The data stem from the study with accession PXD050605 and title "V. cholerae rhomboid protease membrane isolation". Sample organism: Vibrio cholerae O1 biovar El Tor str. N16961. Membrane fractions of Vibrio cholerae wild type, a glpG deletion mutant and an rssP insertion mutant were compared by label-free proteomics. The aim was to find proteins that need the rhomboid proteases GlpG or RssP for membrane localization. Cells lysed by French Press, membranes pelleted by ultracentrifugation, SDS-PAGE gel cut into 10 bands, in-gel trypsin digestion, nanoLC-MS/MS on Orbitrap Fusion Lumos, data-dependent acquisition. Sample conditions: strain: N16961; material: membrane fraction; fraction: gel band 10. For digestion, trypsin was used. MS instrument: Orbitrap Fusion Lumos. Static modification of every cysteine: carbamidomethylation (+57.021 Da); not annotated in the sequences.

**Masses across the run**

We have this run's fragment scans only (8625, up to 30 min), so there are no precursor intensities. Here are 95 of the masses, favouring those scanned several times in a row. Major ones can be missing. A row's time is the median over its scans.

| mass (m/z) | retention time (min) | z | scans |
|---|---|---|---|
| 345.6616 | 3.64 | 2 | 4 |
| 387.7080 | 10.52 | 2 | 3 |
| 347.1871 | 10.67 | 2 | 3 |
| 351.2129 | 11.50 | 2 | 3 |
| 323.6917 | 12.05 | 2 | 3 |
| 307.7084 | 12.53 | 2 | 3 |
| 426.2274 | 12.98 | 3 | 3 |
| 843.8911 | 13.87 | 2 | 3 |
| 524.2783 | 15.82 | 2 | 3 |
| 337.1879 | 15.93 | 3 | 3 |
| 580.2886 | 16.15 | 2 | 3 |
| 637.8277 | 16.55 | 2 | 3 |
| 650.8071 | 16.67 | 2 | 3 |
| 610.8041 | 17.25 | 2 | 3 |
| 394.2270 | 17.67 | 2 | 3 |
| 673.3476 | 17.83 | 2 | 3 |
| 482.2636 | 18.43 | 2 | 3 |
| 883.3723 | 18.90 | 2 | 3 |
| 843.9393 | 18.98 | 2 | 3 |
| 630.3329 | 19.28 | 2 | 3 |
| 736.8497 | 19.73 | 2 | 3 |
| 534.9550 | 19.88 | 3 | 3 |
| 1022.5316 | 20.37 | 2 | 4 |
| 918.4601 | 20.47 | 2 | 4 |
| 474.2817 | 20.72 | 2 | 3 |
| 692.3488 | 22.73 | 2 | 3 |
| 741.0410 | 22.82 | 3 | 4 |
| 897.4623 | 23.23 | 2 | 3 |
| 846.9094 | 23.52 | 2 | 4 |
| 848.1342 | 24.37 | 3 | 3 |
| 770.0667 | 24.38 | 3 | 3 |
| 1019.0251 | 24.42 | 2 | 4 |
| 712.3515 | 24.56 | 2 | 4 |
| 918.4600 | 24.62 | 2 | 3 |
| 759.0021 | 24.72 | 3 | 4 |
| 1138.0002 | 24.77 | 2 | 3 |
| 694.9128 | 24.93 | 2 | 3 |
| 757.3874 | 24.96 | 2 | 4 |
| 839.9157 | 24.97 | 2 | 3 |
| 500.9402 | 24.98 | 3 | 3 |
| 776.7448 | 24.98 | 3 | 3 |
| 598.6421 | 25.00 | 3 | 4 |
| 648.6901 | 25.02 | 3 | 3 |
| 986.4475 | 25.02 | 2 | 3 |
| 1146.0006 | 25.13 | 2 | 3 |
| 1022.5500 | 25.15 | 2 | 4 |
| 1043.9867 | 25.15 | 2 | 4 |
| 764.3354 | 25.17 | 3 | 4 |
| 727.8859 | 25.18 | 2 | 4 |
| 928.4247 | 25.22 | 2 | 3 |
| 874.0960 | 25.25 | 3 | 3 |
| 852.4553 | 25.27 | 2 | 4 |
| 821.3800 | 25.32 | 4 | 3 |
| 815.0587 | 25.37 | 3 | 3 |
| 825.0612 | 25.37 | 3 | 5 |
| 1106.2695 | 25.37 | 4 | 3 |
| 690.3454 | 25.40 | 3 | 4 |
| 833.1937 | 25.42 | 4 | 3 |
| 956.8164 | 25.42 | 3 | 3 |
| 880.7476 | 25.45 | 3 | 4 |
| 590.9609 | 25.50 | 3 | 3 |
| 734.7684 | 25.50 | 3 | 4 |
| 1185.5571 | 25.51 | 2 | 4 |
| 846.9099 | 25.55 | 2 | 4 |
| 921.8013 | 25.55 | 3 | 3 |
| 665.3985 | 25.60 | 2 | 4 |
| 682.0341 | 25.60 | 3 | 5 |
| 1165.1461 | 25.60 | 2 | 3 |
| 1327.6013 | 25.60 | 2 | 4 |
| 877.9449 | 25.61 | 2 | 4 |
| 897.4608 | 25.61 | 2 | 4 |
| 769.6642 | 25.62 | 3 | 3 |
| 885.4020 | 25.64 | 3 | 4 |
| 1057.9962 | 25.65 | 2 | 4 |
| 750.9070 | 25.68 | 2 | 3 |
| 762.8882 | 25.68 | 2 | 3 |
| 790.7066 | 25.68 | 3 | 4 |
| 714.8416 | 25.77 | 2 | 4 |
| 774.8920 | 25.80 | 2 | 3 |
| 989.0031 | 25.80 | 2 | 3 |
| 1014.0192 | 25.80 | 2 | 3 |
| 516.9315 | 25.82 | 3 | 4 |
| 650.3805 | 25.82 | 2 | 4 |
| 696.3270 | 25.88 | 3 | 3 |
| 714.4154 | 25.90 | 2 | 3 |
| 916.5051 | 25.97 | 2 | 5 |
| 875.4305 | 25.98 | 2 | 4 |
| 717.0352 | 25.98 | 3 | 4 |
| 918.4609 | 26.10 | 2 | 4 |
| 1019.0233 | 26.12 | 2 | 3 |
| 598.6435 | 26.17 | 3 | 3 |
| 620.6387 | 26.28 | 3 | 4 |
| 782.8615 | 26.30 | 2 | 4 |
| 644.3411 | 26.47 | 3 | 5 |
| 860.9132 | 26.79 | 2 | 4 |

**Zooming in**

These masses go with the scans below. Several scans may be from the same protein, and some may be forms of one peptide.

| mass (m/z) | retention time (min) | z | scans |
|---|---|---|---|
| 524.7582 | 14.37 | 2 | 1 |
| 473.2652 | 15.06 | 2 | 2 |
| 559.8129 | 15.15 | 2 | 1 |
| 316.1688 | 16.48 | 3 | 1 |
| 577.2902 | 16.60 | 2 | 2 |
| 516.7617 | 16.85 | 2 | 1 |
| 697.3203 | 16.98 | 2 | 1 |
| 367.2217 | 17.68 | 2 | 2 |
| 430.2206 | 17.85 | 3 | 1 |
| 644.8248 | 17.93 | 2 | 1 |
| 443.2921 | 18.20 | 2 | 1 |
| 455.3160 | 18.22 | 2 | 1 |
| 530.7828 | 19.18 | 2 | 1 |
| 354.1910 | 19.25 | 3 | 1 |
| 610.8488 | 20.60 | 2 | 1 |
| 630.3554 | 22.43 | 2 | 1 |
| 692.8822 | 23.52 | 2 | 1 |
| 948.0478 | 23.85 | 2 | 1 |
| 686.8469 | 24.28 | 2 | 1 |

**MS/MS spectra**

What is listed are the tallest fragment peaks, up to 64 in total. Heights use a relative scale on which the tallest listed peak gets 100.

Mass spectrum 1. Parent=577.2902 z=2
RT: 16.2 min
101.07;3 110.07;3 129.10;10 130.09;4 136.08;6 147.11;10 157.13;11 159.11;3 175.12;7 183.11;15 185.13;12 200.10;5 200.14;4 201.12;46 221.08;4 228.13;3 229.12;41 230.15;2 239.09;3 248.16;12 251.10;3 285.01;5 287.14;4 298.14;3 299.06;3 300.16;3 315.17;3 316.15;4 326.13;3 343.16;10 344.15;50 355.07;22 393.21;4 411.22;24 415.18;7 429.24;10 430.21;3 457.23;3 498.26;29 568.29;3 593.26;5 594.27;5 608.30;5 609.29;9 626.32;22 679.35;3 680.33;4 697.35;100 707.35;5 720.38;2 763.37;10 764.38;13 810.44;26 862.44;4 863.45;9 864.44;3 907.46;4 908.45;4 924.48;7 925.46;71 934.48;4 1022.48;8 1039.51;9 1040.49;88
Matched peaks: 147.11 -> y1; 810.44 -> y7; 925.46 -> y8; 1040.49 -> y9; 229.12 -> b2; 344.15 -> b3; 129.10 -> y1-H2O; 130.09 -> y1-NH3; 907.46 -> y8-H2O; 1022.48 -> y9-H2O; 326.13 -> b3-H2O; 201.12 -> a2; 316.15 -> a3; 568.29 -> parent-H2O 2+
Rank 1: LDDSKEATFK [85%]; alternatively something unlisted [15%]
From: HTH-type transcriptional regulator for conjugative element SXT (s087, Q79S39)
Further peaks fit a co-eluting peptide: IDNIAQSYTK (2+, m/z 576.80): 248.16 -> y2; 343.16 -> b3; 411.22 -> y3; 498.26 -> y4; 626.32 -> y5; 697.35 -> y6; 924.48 -> y8; 1039.51 -> y9

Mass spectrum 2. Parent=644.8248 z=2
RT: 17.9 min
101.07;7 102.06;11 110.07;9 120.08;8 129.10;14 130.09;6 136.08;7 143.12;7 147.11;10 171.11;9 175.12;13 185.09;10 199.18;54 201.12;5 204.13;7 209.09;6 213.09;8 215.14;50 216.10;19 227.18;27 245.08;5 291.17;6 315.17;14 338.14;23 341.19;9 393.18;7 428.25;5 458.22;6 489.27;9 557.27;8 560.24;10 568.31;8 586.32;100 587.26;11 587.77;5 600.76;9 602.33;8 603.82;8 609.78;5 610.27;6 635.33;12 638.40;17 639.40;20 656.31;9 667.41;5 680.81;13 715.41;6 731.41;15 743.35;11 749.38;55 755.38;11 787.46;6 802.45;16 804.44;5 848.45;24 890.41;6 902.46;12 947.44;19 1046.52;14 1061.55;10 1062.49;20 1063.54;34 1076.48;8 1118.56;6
Matched peaks: 175.12 -> y1; 656.31 -> y6; 755.38 -> y7; 902.46 -> y8; 1062.49 -> y9; 227.18 -> b2; 199.18 -> a2; 102.06 -> imm(E); 110.07 -> imm(H); 120.08 -> imm(F)
Rank 1: LICFVESAGHR [99%]
From: Chemotaxis protein CheA (VC_A1095, Q9KKK9)
Further peaks fit a co-eluting peptide: LLSQVYPPTSGK (2+, m/z 645.36): 147.11 -> y1; 204.13 -> y2; 291.17 -> y3; 489.27 -> y5; 586.32 -> y6; 749.38 -> y7; 848.45 -> y8; 1063.54 -> y10

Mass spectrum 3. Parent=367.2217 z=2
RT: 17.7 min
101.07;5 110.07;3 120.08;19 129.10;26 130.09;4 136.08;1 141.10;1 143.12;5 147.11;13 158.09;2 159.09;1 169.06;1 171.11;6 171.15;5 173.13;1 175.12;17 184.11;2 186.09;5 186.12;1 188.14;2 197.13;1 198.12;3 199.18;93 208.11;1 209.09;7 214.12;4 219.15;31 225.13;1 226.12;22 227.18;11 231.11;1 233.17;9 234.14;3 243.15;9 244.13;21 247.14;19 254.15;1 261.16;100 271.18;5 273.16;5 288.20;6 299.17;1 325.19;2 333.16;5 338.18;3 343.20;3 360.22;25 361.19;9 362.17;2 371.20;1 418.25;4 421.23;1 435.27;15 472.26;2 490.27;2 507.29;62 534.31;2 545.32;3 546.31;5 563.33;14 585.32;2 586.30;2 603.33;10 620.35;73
Matched peaks: no assignments
Rank 1: no reliable match

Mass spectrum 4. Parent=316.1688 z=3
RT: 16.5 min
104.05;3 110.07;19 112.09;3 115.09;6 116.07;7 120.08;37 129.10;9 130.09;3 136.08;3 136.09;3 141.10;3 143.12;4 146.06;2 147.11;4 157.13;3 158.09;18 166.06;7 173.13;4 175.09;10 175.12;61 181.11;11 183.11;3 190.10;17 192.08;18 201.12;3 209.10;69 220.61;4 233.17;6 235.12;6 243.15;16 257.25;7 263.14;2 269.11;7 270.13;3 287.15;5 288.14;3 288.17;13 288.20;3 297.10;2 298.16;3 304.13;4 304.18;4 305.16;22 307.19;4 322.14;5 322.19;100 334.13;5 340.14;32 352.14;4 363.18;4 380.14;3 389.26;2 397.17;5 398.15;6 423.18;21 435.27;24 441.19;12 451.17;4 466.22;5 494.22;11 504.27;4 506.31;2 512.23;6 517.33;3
Matched peaks: 175.12 -> y1; 322.19 -> y2; 435.27 -> y3; 506.31 -> y4; 209.10 -> b2; 340.14 -> b3; 441.19 -> b4; 512.23 -> b5; 158.09 -> y1-NH3; 304.18 -> y2-H2O; 305.16 -> y2-NH3; 423.18 -> b4-H2O; 494.22 -> b5-H2O; 181.11 -> a2; 269.11 -> internal-HM; 304.13 -> internal-MTA; 104.05 -> imm(M); 110.07 -> imm(H); 112.09 -> imm(R-NH3); 120.08 -> imm(F)
Rank 1: AHMTAIFR [99%]
From: Transcriptional regulator, LuxR family (VC_2702, Q9KNN0)

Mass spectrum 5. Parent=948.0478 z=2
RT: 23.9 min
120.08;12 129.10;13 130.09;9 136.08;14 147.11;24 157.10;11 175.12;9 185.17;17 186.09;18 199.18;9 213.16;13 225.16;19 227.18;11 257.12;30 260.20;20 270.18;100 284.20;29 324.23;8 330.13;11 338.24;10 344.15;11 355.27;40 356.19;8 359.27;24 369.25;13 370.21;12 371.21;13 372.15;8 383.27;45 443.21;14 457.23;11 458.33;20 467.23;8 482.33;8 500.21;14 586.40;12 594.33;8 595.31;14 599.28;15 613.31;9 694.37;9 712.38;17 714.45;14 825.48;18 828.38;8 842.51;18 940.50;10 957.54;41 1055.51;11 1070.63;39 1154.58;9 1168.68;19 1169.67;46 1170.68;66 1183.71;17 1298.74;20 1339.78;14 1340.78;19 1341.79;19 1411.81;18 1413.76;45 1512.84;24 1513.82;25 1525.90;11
Matched peaks: 147.11 -> y1; 260.20 -> y2; 359.27 -> y3; 458.33 -> y4; 586.40 -> y5; 714.45 -> y6; 842.51 -> y7; 957.54 -> y8; 1070.63 -> y9; 1183.71 -> y10; 1298.74 -> y11; 1413.76 -> y12; 1512.84 -> y13; 157.10 -> b2; 270.18 -> b3; 383.27 -> b4; 482.33 -> b5; 825.48 -> b8; 130.09 -> y1-NH3; 940.50 -> y8-NH3; 694.37 -> b7-H2O; 129.10 -> a2; 355.27 -> a4; 185.17 -> internal-LV-CO; 199.18 -> internal-LL-CO; 213.16 -> internal-LV; 227.18 -> internal-LL; 257.12 -> internal-QQ; 284.20 -> internal-GLL; 330.13 -> internal-VDD; 344.15 -> internal-DDL; 356.19 -> internal-QQV; 372.15 -> internal-DQQ; 443.21 -> internal-LVDD; 457.23 -> internal-DDLL; 500.21 -> internal-DQQQ
Rank 1: VGLLVDDLLDQQQVVIK [99%]
From: Chemotaxis protein CheA (VC_A1095, Q9KKK9)

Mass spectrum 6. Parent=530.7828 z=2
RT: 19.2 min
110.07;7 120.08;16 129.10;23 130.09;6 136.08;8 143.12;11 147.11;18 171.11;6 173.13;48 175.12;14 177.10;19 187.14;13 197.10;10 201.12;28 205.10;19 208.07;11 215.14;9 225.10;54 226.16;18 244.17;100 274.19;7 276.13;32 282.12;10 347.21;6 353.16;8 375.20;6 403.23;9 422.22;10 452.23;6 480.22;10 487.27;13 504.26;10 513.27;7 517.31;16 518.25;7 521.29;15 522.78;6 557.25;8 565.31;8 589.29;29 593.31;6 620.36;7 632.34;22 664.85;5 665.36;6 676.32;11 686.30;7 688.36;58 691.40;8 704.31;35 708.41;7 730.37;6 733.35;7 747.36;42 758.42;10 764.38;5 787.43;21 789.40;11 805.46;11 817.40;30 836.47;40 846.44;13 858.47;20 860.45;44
Matched peaks: 147.11 -> y1; 244.17 -> y2; 708.41 -> y6; 836.47 -> y8; 487.27 -> y9 2+; 225.10 -> b2; 282.12 -> b3; 353.16 -> b4; 557.25 -> b6; 704.31 -> b7; 817.40 -> b8; 129.10 -> y1-H2O; 130.09 -> y1-NH3; 226.16 -> y2-H2O; 686.30 -> b7-H2O; 197.10 -> a2; 676.32 -> a7; 789.40 -> a8; 276.13 -> internal-GAF; 110.07 -> imm(H); 120.08 -> imm(F)
Rank 1: SHGAFGFIPK [99%]
From: Transcriptional regulator, LuxR family (VC_2702, Q9KNN0)

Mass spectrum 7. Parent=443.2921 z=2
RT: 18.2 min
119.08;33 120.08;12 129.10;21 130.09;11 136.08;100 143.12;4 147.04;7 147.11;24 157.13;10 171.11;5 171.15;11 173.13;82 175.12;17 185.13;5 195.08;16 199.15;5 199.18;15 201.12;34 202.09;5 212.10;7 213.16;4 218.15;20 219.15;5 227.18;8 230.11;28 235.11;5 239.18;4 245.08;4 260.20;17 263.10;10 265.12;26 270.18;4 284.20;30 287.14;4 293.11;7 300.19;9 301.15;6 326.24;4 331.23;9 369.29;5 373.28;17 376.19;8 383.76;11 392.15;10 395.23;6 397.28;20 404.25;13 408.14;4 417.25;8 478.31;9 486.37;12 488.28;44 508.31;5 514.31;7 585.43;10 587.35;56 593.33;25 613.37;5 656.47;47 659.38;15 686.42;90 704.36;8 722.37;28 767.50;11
Matched peaks: 147.11 -> y1; 260.20 -> y2; 373.28 -> y3; 486.37 -> y4; 585.43 -> y5; 656.47 -> y6; 230.11 -> b2; 301.15 -> b3; 129.10 -> y1-H2O; 130.09 -> y1-NH3; 767.50 -> y7-NH3; 212.10 -> b2-H2O
Rank 1: TQAVILLK [99%]
From: Transcriptional regulator, LuxR family (VC_2702, Q9KNN0)
Further peaks fit a co-eluting peptide: SIVVAIER (2+, m/z 443.77): 175.12 -> y1; 201.12 -> b2; 300.19 -> b3; 417.25 -> y3; 488.28 -> y4; 587.35 -> y5; 686.42 -> y6

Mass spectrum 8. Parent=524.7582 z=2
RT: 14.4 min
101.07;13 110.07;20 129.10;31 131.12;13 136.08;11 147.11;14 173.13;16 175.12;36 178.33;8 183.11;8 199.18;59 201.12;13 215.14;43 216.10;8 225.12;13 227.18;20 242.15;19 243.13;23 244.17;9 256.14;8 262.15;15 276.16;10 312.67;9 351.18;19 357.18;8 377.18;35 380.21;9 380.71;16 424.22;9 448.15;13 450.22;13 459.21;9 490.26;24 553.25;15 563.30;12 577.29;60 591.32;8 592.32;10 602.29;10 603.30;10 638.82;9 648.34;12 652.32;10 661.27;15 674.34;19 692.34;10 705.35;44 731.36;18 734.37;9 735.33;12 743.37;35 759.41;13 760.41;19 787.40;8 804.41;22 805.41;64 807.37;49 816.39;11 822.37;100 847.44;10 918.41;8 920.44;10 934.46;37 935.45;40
Matched peaks: 175.12 -> y1; 450.22 -> y4; 563.30 -> y5; 692.34 -> y6; 807.37 -> y7; 242.15 -> b2; 357.18 -> b3; 743.37 -> y7-CH4SO; 459.21 -> y8-H2O 2+; 225.12 -> b2-NH3; 101.07 -> imm(Q)
Rank 1: LQDELAM[Oxidation]GR [99%]
From: Chemotaxis protein CheA (VC_A1095, Q9KKK9)

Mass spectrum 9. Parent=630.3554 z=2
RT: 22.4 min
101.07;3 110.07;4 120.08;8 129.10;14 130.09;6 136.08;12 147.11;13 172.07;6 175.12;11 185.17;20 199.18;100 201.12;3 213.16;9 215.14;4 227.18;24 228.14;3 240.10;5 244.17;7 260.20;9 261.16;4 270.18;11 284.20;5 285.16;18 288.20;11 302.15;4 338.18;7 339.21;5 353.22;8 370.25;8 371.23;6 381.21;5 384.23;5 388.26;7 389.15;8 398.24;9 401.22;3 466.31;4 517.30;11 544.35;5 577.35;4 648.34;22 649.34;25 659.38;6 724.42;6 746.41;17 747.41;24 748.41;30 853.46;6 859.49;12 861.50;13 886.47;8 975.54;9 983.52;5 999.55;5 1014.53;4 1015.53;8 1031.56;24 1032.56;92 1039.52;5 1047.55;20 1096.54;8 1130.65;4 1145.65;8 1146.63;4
Matched peaks: 147.11 -> y1; 261.16 -> y2; 544.35 -> y5; 659.38 -> y6; 746.41 -> y7; 859.49 -> y8; 1047.55 -> y10; 213.16 -> b2; 270.18 -> b3; 401.22 -> b4; 886.47 -> b9; 129.10 -> y1-H2O; 130.09 -> y1-NH3; 185.17 -> a2
Rank 1: VLGMLSDGLLNK [99%]
From: Transcriptional regulator, LuxR family (VC_2702, Q9KNN0)
Further peaks fit a co-eluting peptide: LIGNLVMEQLK (2+, m/z 629.37): 227.18 -> b2; 260.20 -> y2; 284.20 -> b3; 388.26 -> y3; 398.24 -> b4; 517.30 -> y4; 648.34 -> y5; 747.41 -> y6; 1031.56 -> y9

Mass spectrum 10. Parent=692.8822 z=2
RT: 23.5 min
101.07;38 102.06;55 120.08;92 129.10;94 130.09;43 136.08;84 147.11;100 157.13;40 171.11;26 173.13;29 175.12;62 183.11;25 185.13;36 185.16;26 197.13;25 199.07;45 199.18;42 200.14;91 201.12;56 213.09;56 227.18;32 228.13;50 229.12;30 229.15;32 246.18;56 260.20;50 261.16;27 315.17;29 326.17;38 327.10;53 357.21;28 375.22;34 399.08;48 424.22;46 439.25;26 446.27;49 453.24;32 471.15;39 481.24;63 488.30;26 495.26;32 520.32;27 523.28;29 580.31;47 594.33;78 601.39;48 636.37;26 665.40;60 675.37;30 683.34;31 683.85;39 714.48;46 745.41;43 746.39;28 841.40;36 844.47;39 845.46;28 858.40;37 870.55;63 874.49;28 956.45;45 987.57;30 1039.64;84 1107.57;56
Matched peaks: 147.11 -> y1; 260.20 -> y2; 375.22 -> y3; 488.30 -> y4; 601.39 -> y5; 714.48 -> y6; 1039.64 -> y9; 520.32 -> y9 2+; 129.10 -> y1-H2O; 130.09 -> y1-NH3; 357.21 -> y3-H2O; 199.07 -> b2-H2O; 1107.57 -> b10-H2O; 102.06 -> a1; 326.17 -> internal-PDL
Rank 1: ESEPDLLLLDLK [99%]
From: Transcriptional regulator, LuxR family (VC_2702, Q9KNN0)

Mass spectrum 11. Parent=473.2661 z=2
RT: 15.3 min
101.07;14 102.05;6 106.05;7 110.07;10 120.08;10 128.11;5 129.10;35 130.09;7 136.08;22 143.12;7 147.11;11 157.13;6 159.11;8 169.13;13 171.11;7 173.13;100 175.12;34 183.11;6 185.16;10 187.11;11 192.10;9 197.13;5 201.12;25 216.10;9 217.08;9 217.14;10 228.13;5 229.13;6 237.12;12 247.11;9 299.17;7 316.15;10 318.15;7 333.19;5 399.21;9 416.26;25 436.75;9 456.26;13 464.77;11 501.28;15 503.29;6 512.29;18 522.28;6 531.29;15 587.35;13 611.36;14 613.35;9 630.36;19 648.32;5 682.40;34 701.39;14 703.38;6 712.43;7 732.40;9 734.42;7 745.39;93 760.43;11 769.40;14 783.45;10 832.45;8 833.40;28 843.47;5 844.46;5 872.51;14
Matched peaks: 147.11 -> y1; 844.46 -> y8; 201.12 -> b2; 129.10 -> y1-H2O; 130.09 -> y1-NH3; 183.11 -> b2-H2O; 173.13 -> a2; 102.05 -> imm(E)
Rank 1: TVELGEAVK [45%]; alternatively something unlisted [55%]
From: Molybdopterin molybdenumtransferase (FXE67_06495, A0A5C9SZQ5), if the peptide is right

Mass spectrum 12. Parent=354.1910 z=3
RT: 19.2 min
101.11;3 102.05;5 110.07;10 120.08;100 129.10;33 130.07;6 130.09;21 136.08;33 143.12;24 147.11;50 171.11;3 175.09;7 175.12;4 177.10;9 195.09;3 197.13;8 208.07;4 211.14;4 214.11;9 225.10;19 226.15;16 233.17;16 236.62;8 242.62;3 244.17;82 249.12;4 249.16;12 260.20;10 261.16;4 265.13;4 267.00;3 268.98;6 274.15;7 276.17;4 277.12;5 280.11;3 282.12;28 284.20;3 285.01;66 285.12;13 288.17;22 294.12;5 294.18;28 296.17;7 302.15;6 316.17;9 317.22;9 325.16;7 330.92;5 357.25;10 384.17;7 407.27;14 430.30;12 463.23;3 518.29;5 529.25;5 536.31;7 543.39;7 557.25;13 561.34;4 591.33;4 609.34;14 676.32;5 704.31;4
Same neutral mass as scan 6, at another charge and at about the same time. Shared peaks include scan 6's b2, b3, b6, b7, y1 and y2.
Matched peaks: 147.11 -> y1; 244.17 -> y2; 357.25 -> y3; 561.34 -> y5; 225.10 -> b2; 282.12 -> b3; 557.25 -> b6; 704.31 -> b7; 129.10 -> y1-H2O; 130.09 -> y1-NH3; 226.15 -> y2-H2O; 529.25 -> a6; 676.32 -> a7; 101.11 -> imm(K); 110.07 -> imm(H); 120.08 -> imm(F)
Rank 1: SHGAFGFIPK [99%]
From: Transcriptional regulator, LuxR family (VC_2702, Q9KNN0)

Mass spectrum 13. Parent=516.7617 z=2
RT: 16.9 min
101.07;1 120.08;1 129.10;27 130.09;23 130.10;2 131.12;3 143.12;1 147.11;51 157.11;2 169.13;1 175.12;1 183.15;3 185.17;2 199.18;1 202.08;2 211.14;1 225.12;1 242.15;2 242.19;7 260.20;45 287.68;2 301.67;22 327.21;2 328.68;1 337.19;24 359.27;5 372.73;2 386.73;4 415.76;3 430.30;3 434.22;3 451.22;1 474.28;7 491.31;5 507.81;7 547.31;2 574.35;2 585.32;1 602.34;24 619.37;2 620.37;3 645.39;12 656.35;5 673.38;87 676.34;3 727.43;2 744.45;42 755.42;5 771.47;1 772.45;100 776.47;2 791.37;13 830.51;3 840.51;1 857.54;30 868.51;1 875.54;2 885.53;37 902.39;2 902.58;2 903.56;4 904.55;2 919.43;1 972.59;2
Relative to scan 8, the neutral mass is about 15.99 Da lighter. Recurring here: scan 8's b2 and y1. Moved by the same mass: scan 8's y4 to 434.22, y5 to 547.31, y6 to 676.34, y7 to 791.37.
Matched peaks: 175.12 -> y1; 434.22 -> y4; 547.31 -> y5; 676.34 -> y6; 791.37 -> y7; 919.43 -> y8; 242.15 -> b2; 157.11 -> y1-H2O; 451.22 -> y8-H2O 2+; 225.12 -> b2-NH3; 101.07 -> imm(Q)
Rank 1: LQDELAMGR [90%]
From: Chemotaxis protein CheA (VC_A1095, Q9KKK9)

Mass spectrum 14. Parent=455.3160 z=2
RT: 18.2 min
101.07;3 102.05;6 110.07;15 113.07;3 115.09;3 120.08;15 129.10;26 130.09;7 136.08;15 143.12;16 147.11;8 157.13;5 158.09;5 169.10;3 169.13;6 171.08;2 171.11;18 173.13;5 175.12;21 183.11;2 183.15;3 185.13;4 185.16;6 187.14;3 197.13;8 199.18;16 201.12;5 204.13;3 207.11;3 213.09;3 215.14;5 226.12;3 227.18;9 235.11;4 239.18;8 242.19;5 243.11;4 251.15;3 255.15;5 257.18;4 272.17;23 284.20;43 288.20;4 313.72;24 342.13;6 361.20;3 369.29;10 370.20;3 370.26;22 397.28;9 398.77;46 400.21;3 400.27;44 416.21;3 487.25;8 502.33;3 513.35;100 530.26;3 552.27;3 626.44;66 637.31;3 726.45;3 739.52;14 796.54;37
Matched peaks: 175.12 -> y1; 272.17 -> y2; 400.27 -> y3; 513.35 -> y4; 257.18 -> y4 2+; 626.44 -> y5; 313.72 -> y5 2+; 739.52 -> y6; 370.26 -> y6 2+; 796.54 -> y7; 398.77 -> y7 2+; 171.11 -> b2; 284.20 -> b3; 397.28 -> b4; 158.09 -> y1-NH3; 255.15 -> y2-NH3; 143.12 -> a2; 369.29 -> a4; 199.18 -> internal-LL-CO; 227.18 -> internal-LL; 242.19 -> internal-LK
Rank 1: LGLLLKPR [99%]
From: Polymerase nucleotidyl transferase domain-containing protein (VC_1210, Q9KSP6)

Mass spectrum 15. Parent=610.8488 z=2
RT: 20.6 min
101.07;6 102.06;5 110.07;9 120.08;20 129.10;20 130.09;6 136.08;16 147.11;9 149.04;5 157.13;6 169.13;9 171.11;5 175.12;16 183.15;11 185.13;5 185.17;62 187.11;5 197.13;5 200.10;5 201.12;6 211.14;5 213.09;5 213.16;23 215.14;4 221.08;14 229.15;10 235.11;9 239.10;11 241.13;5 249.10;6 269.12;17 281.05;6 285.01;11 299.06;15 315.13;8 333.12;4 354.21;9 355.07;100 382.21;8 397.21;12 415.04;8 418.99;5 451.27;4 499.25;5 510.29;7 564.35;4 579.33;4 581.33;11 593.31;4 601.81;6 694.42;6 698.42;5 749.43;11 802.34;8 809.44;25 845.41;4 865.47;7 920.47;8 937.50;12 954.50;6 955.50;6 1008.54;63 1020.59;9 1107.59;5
Matched peaks: 147.11 -> y1; 397.21 -> y3; 510.29 -> y4; 581.33 -> y5; 694.42 -> y6; 809.44 -> y7; 937.50 -> y8; 1008.54 -> y9; 213.16 -> b2; 129.10 -> y1-H2O; 130.09 -> y1-NH3; 920.47 -> y8-NH3; 185.17 -> a2; 315.13 -> internal-AQD; 101.07 -> imm(Q); 136.08 -> imm(Y)
Rank 1: LVAQDIALSYK [99%]
From: Cyclic di-GMP phosphodiesterase CdgJ (cdgJ, Q9KVK6)

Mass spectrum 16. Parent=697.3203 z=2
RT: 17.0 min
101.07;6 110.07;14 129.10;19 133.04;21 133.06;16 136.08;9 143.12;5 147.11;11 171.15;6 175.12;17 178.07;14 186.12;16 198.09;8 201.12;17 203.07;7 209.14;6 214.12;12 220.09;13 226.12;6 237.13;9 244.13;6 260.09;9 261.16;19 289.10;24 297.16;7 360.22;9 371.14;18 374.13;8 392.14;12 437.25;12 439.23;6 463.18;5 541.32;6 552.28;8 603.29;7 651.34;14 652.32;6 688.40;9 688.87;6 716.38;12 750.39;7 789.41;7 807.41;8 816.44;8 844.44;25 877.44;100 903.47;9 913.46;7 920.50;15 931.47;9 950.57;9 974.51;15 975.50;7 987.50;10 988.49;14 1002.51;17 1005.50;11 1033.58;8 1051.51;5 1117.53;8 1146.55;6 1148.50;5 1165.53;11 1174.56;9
Matched peaks: 175.12 -> y1; 437.25 -> y3; 552.28 -> y4; 651.34 -> y5; 877.44 -> y7; 439.23 -> y7 2+; 1005.50 -> y8; 1165.53 -> y9; 987.50 -> y8-H2O; 1148.50 -> y9-NH3; 371.14 -> b3-H2O; 201.12 -> a2; 101.07 -> imm(Q); 133.04 -> imm(C(cam)); 136.08 -> imm(Y)
Rank 1: EVCQPEVDYVR [90%]
From: Cyclic di-GMP phosphodiesterase CdgJ (cdgJ, Q9KVK6)

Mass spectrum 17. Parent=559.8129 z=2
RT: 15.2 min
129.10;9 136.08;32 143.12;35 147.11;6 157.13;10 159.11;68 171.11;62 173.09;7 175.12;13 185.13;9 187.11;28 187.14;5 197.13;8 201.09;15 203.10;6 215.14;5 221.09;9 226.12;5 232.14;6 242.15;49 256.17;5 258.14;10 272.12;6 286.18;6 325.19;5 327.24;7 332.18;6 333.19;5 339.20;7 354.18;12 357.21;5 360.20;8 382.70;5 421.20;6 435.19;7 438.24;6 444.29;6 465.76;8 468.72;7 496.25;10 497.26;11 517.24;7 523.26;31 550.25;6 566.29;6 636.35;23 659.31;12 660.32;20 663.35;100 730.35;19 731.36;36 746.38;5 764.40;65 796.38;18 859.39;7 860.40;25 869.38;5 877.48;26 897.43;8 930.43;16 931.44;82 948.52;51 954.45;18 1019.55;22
Matched peaks: 147.11 -> y1; 438.24 -> y3; 566.29 -> y4; 663.35 -> y5; 332.18 -> y5 2+; 764.40 -> y6; 382.70 -> y6 2+; 877.48 -> y7; 948.52 -> y8; 1019.55 -> y9; 171.11 -> b2; 242.15 -> b3; 129.10 -> y1-H2O; 421.20 -> y3-NH3; 746.38 -> y6-H2O; 465.76 -> y8-H2O 2+; 143.12 -> a2; 157.13 -> internal-AL-CO; 185.13 -> internal-AL; 187.14 -> internal-LT-CO; 197.13 -> internal-LT-H2O; 215.14 -> internal-LT; 226.12 -> internal-PQ; 256.17 -> internal-AAL; 286.18 -> internal-ALT; 354.18 -> internal-PQQ; 357.21 -> internal-AALT; 517.24 -> internal-PQQY; 136.08 -> imm(Y)
Rank 1: VAALTPQQYK [99%]
From: Transcriptional regulator, LuxR family (VC_2702, Q9KNN0)
Further peaks fit a co-eluting peptide: SVAEAYYASR (2+, m/z 558.77): 175.12 -> y1; 187.11 -> b2; 258.14 -> b3; 333.19 -> y3; 496.25 -> y4; 659.31 -> y5; 730.35 -> y6; 859.39 -> y7; 930.43 -> y8

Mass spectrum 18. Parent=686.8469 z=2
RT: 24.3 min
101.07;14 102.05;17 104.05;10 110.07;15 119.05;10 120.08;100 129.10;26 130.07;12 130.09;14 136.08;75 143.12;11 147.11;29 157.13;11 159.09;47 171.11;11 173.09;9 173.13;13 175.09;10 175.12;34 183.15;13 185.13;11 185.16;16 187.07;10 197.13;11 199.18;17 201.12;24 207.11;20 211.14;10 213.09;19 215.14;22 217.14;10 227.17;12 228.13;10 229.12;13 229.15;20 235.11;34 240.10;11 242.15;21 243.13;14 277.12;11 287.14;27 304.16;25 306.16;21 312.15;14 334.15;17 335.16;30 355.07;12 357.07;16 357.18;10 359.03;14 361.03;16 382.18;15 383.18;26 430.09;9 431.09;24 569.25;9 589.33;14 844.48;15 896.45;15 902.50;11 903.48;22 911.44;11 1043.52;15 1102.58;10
Matched peaks: 147.11 -> y1; 896.45 -> y7; 1043.52 -> y8; 129.10 -> y1-H2O; 130.09 -> y1-NH3; 213.09 -> b2-H2O; 312.15 -> b3-H2O; 102.05 -> a1; 120.08 -> imm(F)
Rank 1: ETVFESLLCFK [90%]
From: Delta-aminolevulinic acid dehydratase (VC_0105, Q9KVN6)

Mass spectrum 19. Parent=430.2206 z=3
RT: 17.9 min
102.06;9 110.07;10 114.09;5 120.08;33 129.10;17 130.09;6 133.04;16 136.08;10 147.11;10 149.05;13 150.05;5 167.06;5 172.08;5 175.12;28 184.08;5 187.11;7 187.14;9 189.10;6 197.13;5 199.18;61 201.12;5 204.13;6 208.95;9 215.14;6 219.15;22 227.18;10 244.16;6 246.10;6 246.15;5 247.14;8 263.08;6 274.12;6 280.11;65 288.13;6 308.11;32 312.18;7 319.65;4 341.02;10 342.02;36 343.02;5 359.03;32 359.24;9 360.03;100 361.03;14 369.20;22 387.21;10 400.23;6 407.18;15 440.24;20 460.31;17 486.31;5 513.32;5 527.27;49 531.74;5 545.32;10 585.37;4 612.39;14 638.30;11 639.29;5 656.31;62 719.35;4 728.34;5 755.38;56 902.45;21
The same neutral mass as scan 2, in a different charge state and at about the same time. Shared peaks include scan 2's b2, y1, y6, y7 and y8.
Matched peaks: 175.12 -> y1; 312.18 -> y2; 369.20 -> y3; 440.24 -> y4; 527.27 -> y5; 656.31 -> y6; 755.38 -> y7; 902.45 -> y8; 531.74 -> y9 2+; 227.18 -> b2; 387.21 -> b3; 638.30 -> y6-H2O; 319.65 -> y6-H2O 2+; 199.18 -> a2; 219.15 -> internal-FV-CO; 247.14 -> internal-FV; 274.12 -> internal-IC; 280.11 -> internal-CF-CO; 308.11 -> internal-CF; 407.18 -> internal-CFV; 102.06 -> imm(E); 110.07 -> imm(H); 120.08 -> imm(F); 133.04 -> imm(C(cam))
Rank 1: LICFVESAGHR [99%]
From: Chemotaxis protein CheA (VC_A1095, Q9KKK9)

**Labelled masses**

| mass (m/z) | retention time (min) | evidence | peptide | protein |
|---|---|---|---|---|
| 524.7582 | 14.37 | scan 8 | LQDELAM[Oxidation]GR | Chemotaxis protein CheA (Q9KKK9) |
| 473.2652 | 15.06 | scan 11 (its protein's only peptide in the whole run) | TVELGEAVK (only a guess) | Molybdopterin molybdenumtransferase (A0A5C9SZQ5), if the peptide is right (rests on one peptide) |
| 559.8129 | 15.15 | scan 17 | VAALTPQQYK | Transcriptional regulator, LuxR family (Q9KNN0) |
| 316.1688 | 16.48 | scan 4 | AHMTAIFR | Transcriptional regulator, LuxR family (Q9KNN0) |
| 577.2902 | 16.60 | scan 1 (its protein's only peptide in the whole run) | LDDSKEATFK | s087 (rests on one peptide) |
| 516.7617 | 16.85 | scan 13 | LQDELAMGR | Chemotaxis protein CheA (Q9KKK9) |
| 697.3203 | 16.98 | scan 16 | EVCQPEVDYVR | cdgJ |
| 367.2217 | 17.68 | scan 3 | no label | - |
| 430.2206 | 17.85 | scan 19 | LICFVESAGHR | Chemotaxis protein CheA (Q9KKK9) |
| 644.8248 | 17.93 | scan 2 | LICFVESAGHR | Chemotaxis protein CheA (Q9KKK9) |
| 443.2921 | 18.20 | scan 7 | TQAVILLK | Transcriptional regulator, LuxR family (Q9KNN0) |
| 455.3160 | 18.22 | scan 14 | LGLLLKPR | Polymerase nucleotidyl transferase domain-containing protein (Q9KSP6) |
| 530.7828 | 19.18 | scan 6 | SHGAFGFIPK | Transcriptional regulator, LuxR family (Q9KNN0) |
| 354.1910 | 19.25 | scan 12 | SHGAFGFIPK | Transcriptional regulator, LuxR family (Q9KNN0) |
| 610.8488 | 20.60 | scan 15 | LVAQDIALSYK | cdgJ |
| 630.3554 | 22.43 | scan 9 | VLGMLSDGLLNK | Transcriptional regulator, LuxR family (Q9KNN0) |
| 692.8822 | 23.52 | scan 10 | ESEPDLLLLDLK | Transcriptional regulator, LuxR family (Q9KNN0) |
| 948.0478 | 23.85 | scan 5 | VGLLVDDLLDQQQVVIK | Chemotaxis protein CheA (Q9KKK9) |
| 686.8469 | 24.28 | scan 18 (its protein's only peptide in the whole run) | ETVFESLLCFK | Delta-aminolevulinic acid dehydratase (Q9KVN6) (rests on one peptide) |

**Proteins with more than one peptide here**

- Scans 2, 5, 8, 13 and 19: 3 peptides of Chemotaxis protein CheA (VC_A1095, Q9KKK9). These scans cover residues 627-635 and 643-670 of its 720 residues.
- Scans 4, 6, 7, 9, 10, 12 and 17: 6 peptides of Transcriptional regulator, LuxR family (VC_2702, Q9KNN0). These scans cover residues 49-60, 99-108, 147-168, 183-190 and 198-205 of its 209 residues.
- Scans 15 and 16: 2 peptides of Cyclic di-GMP phosphodiesterase CdgJ (cdgJ, Q9KVK6). These scans cover residues 239-249 and 253-263 of its 432 residues.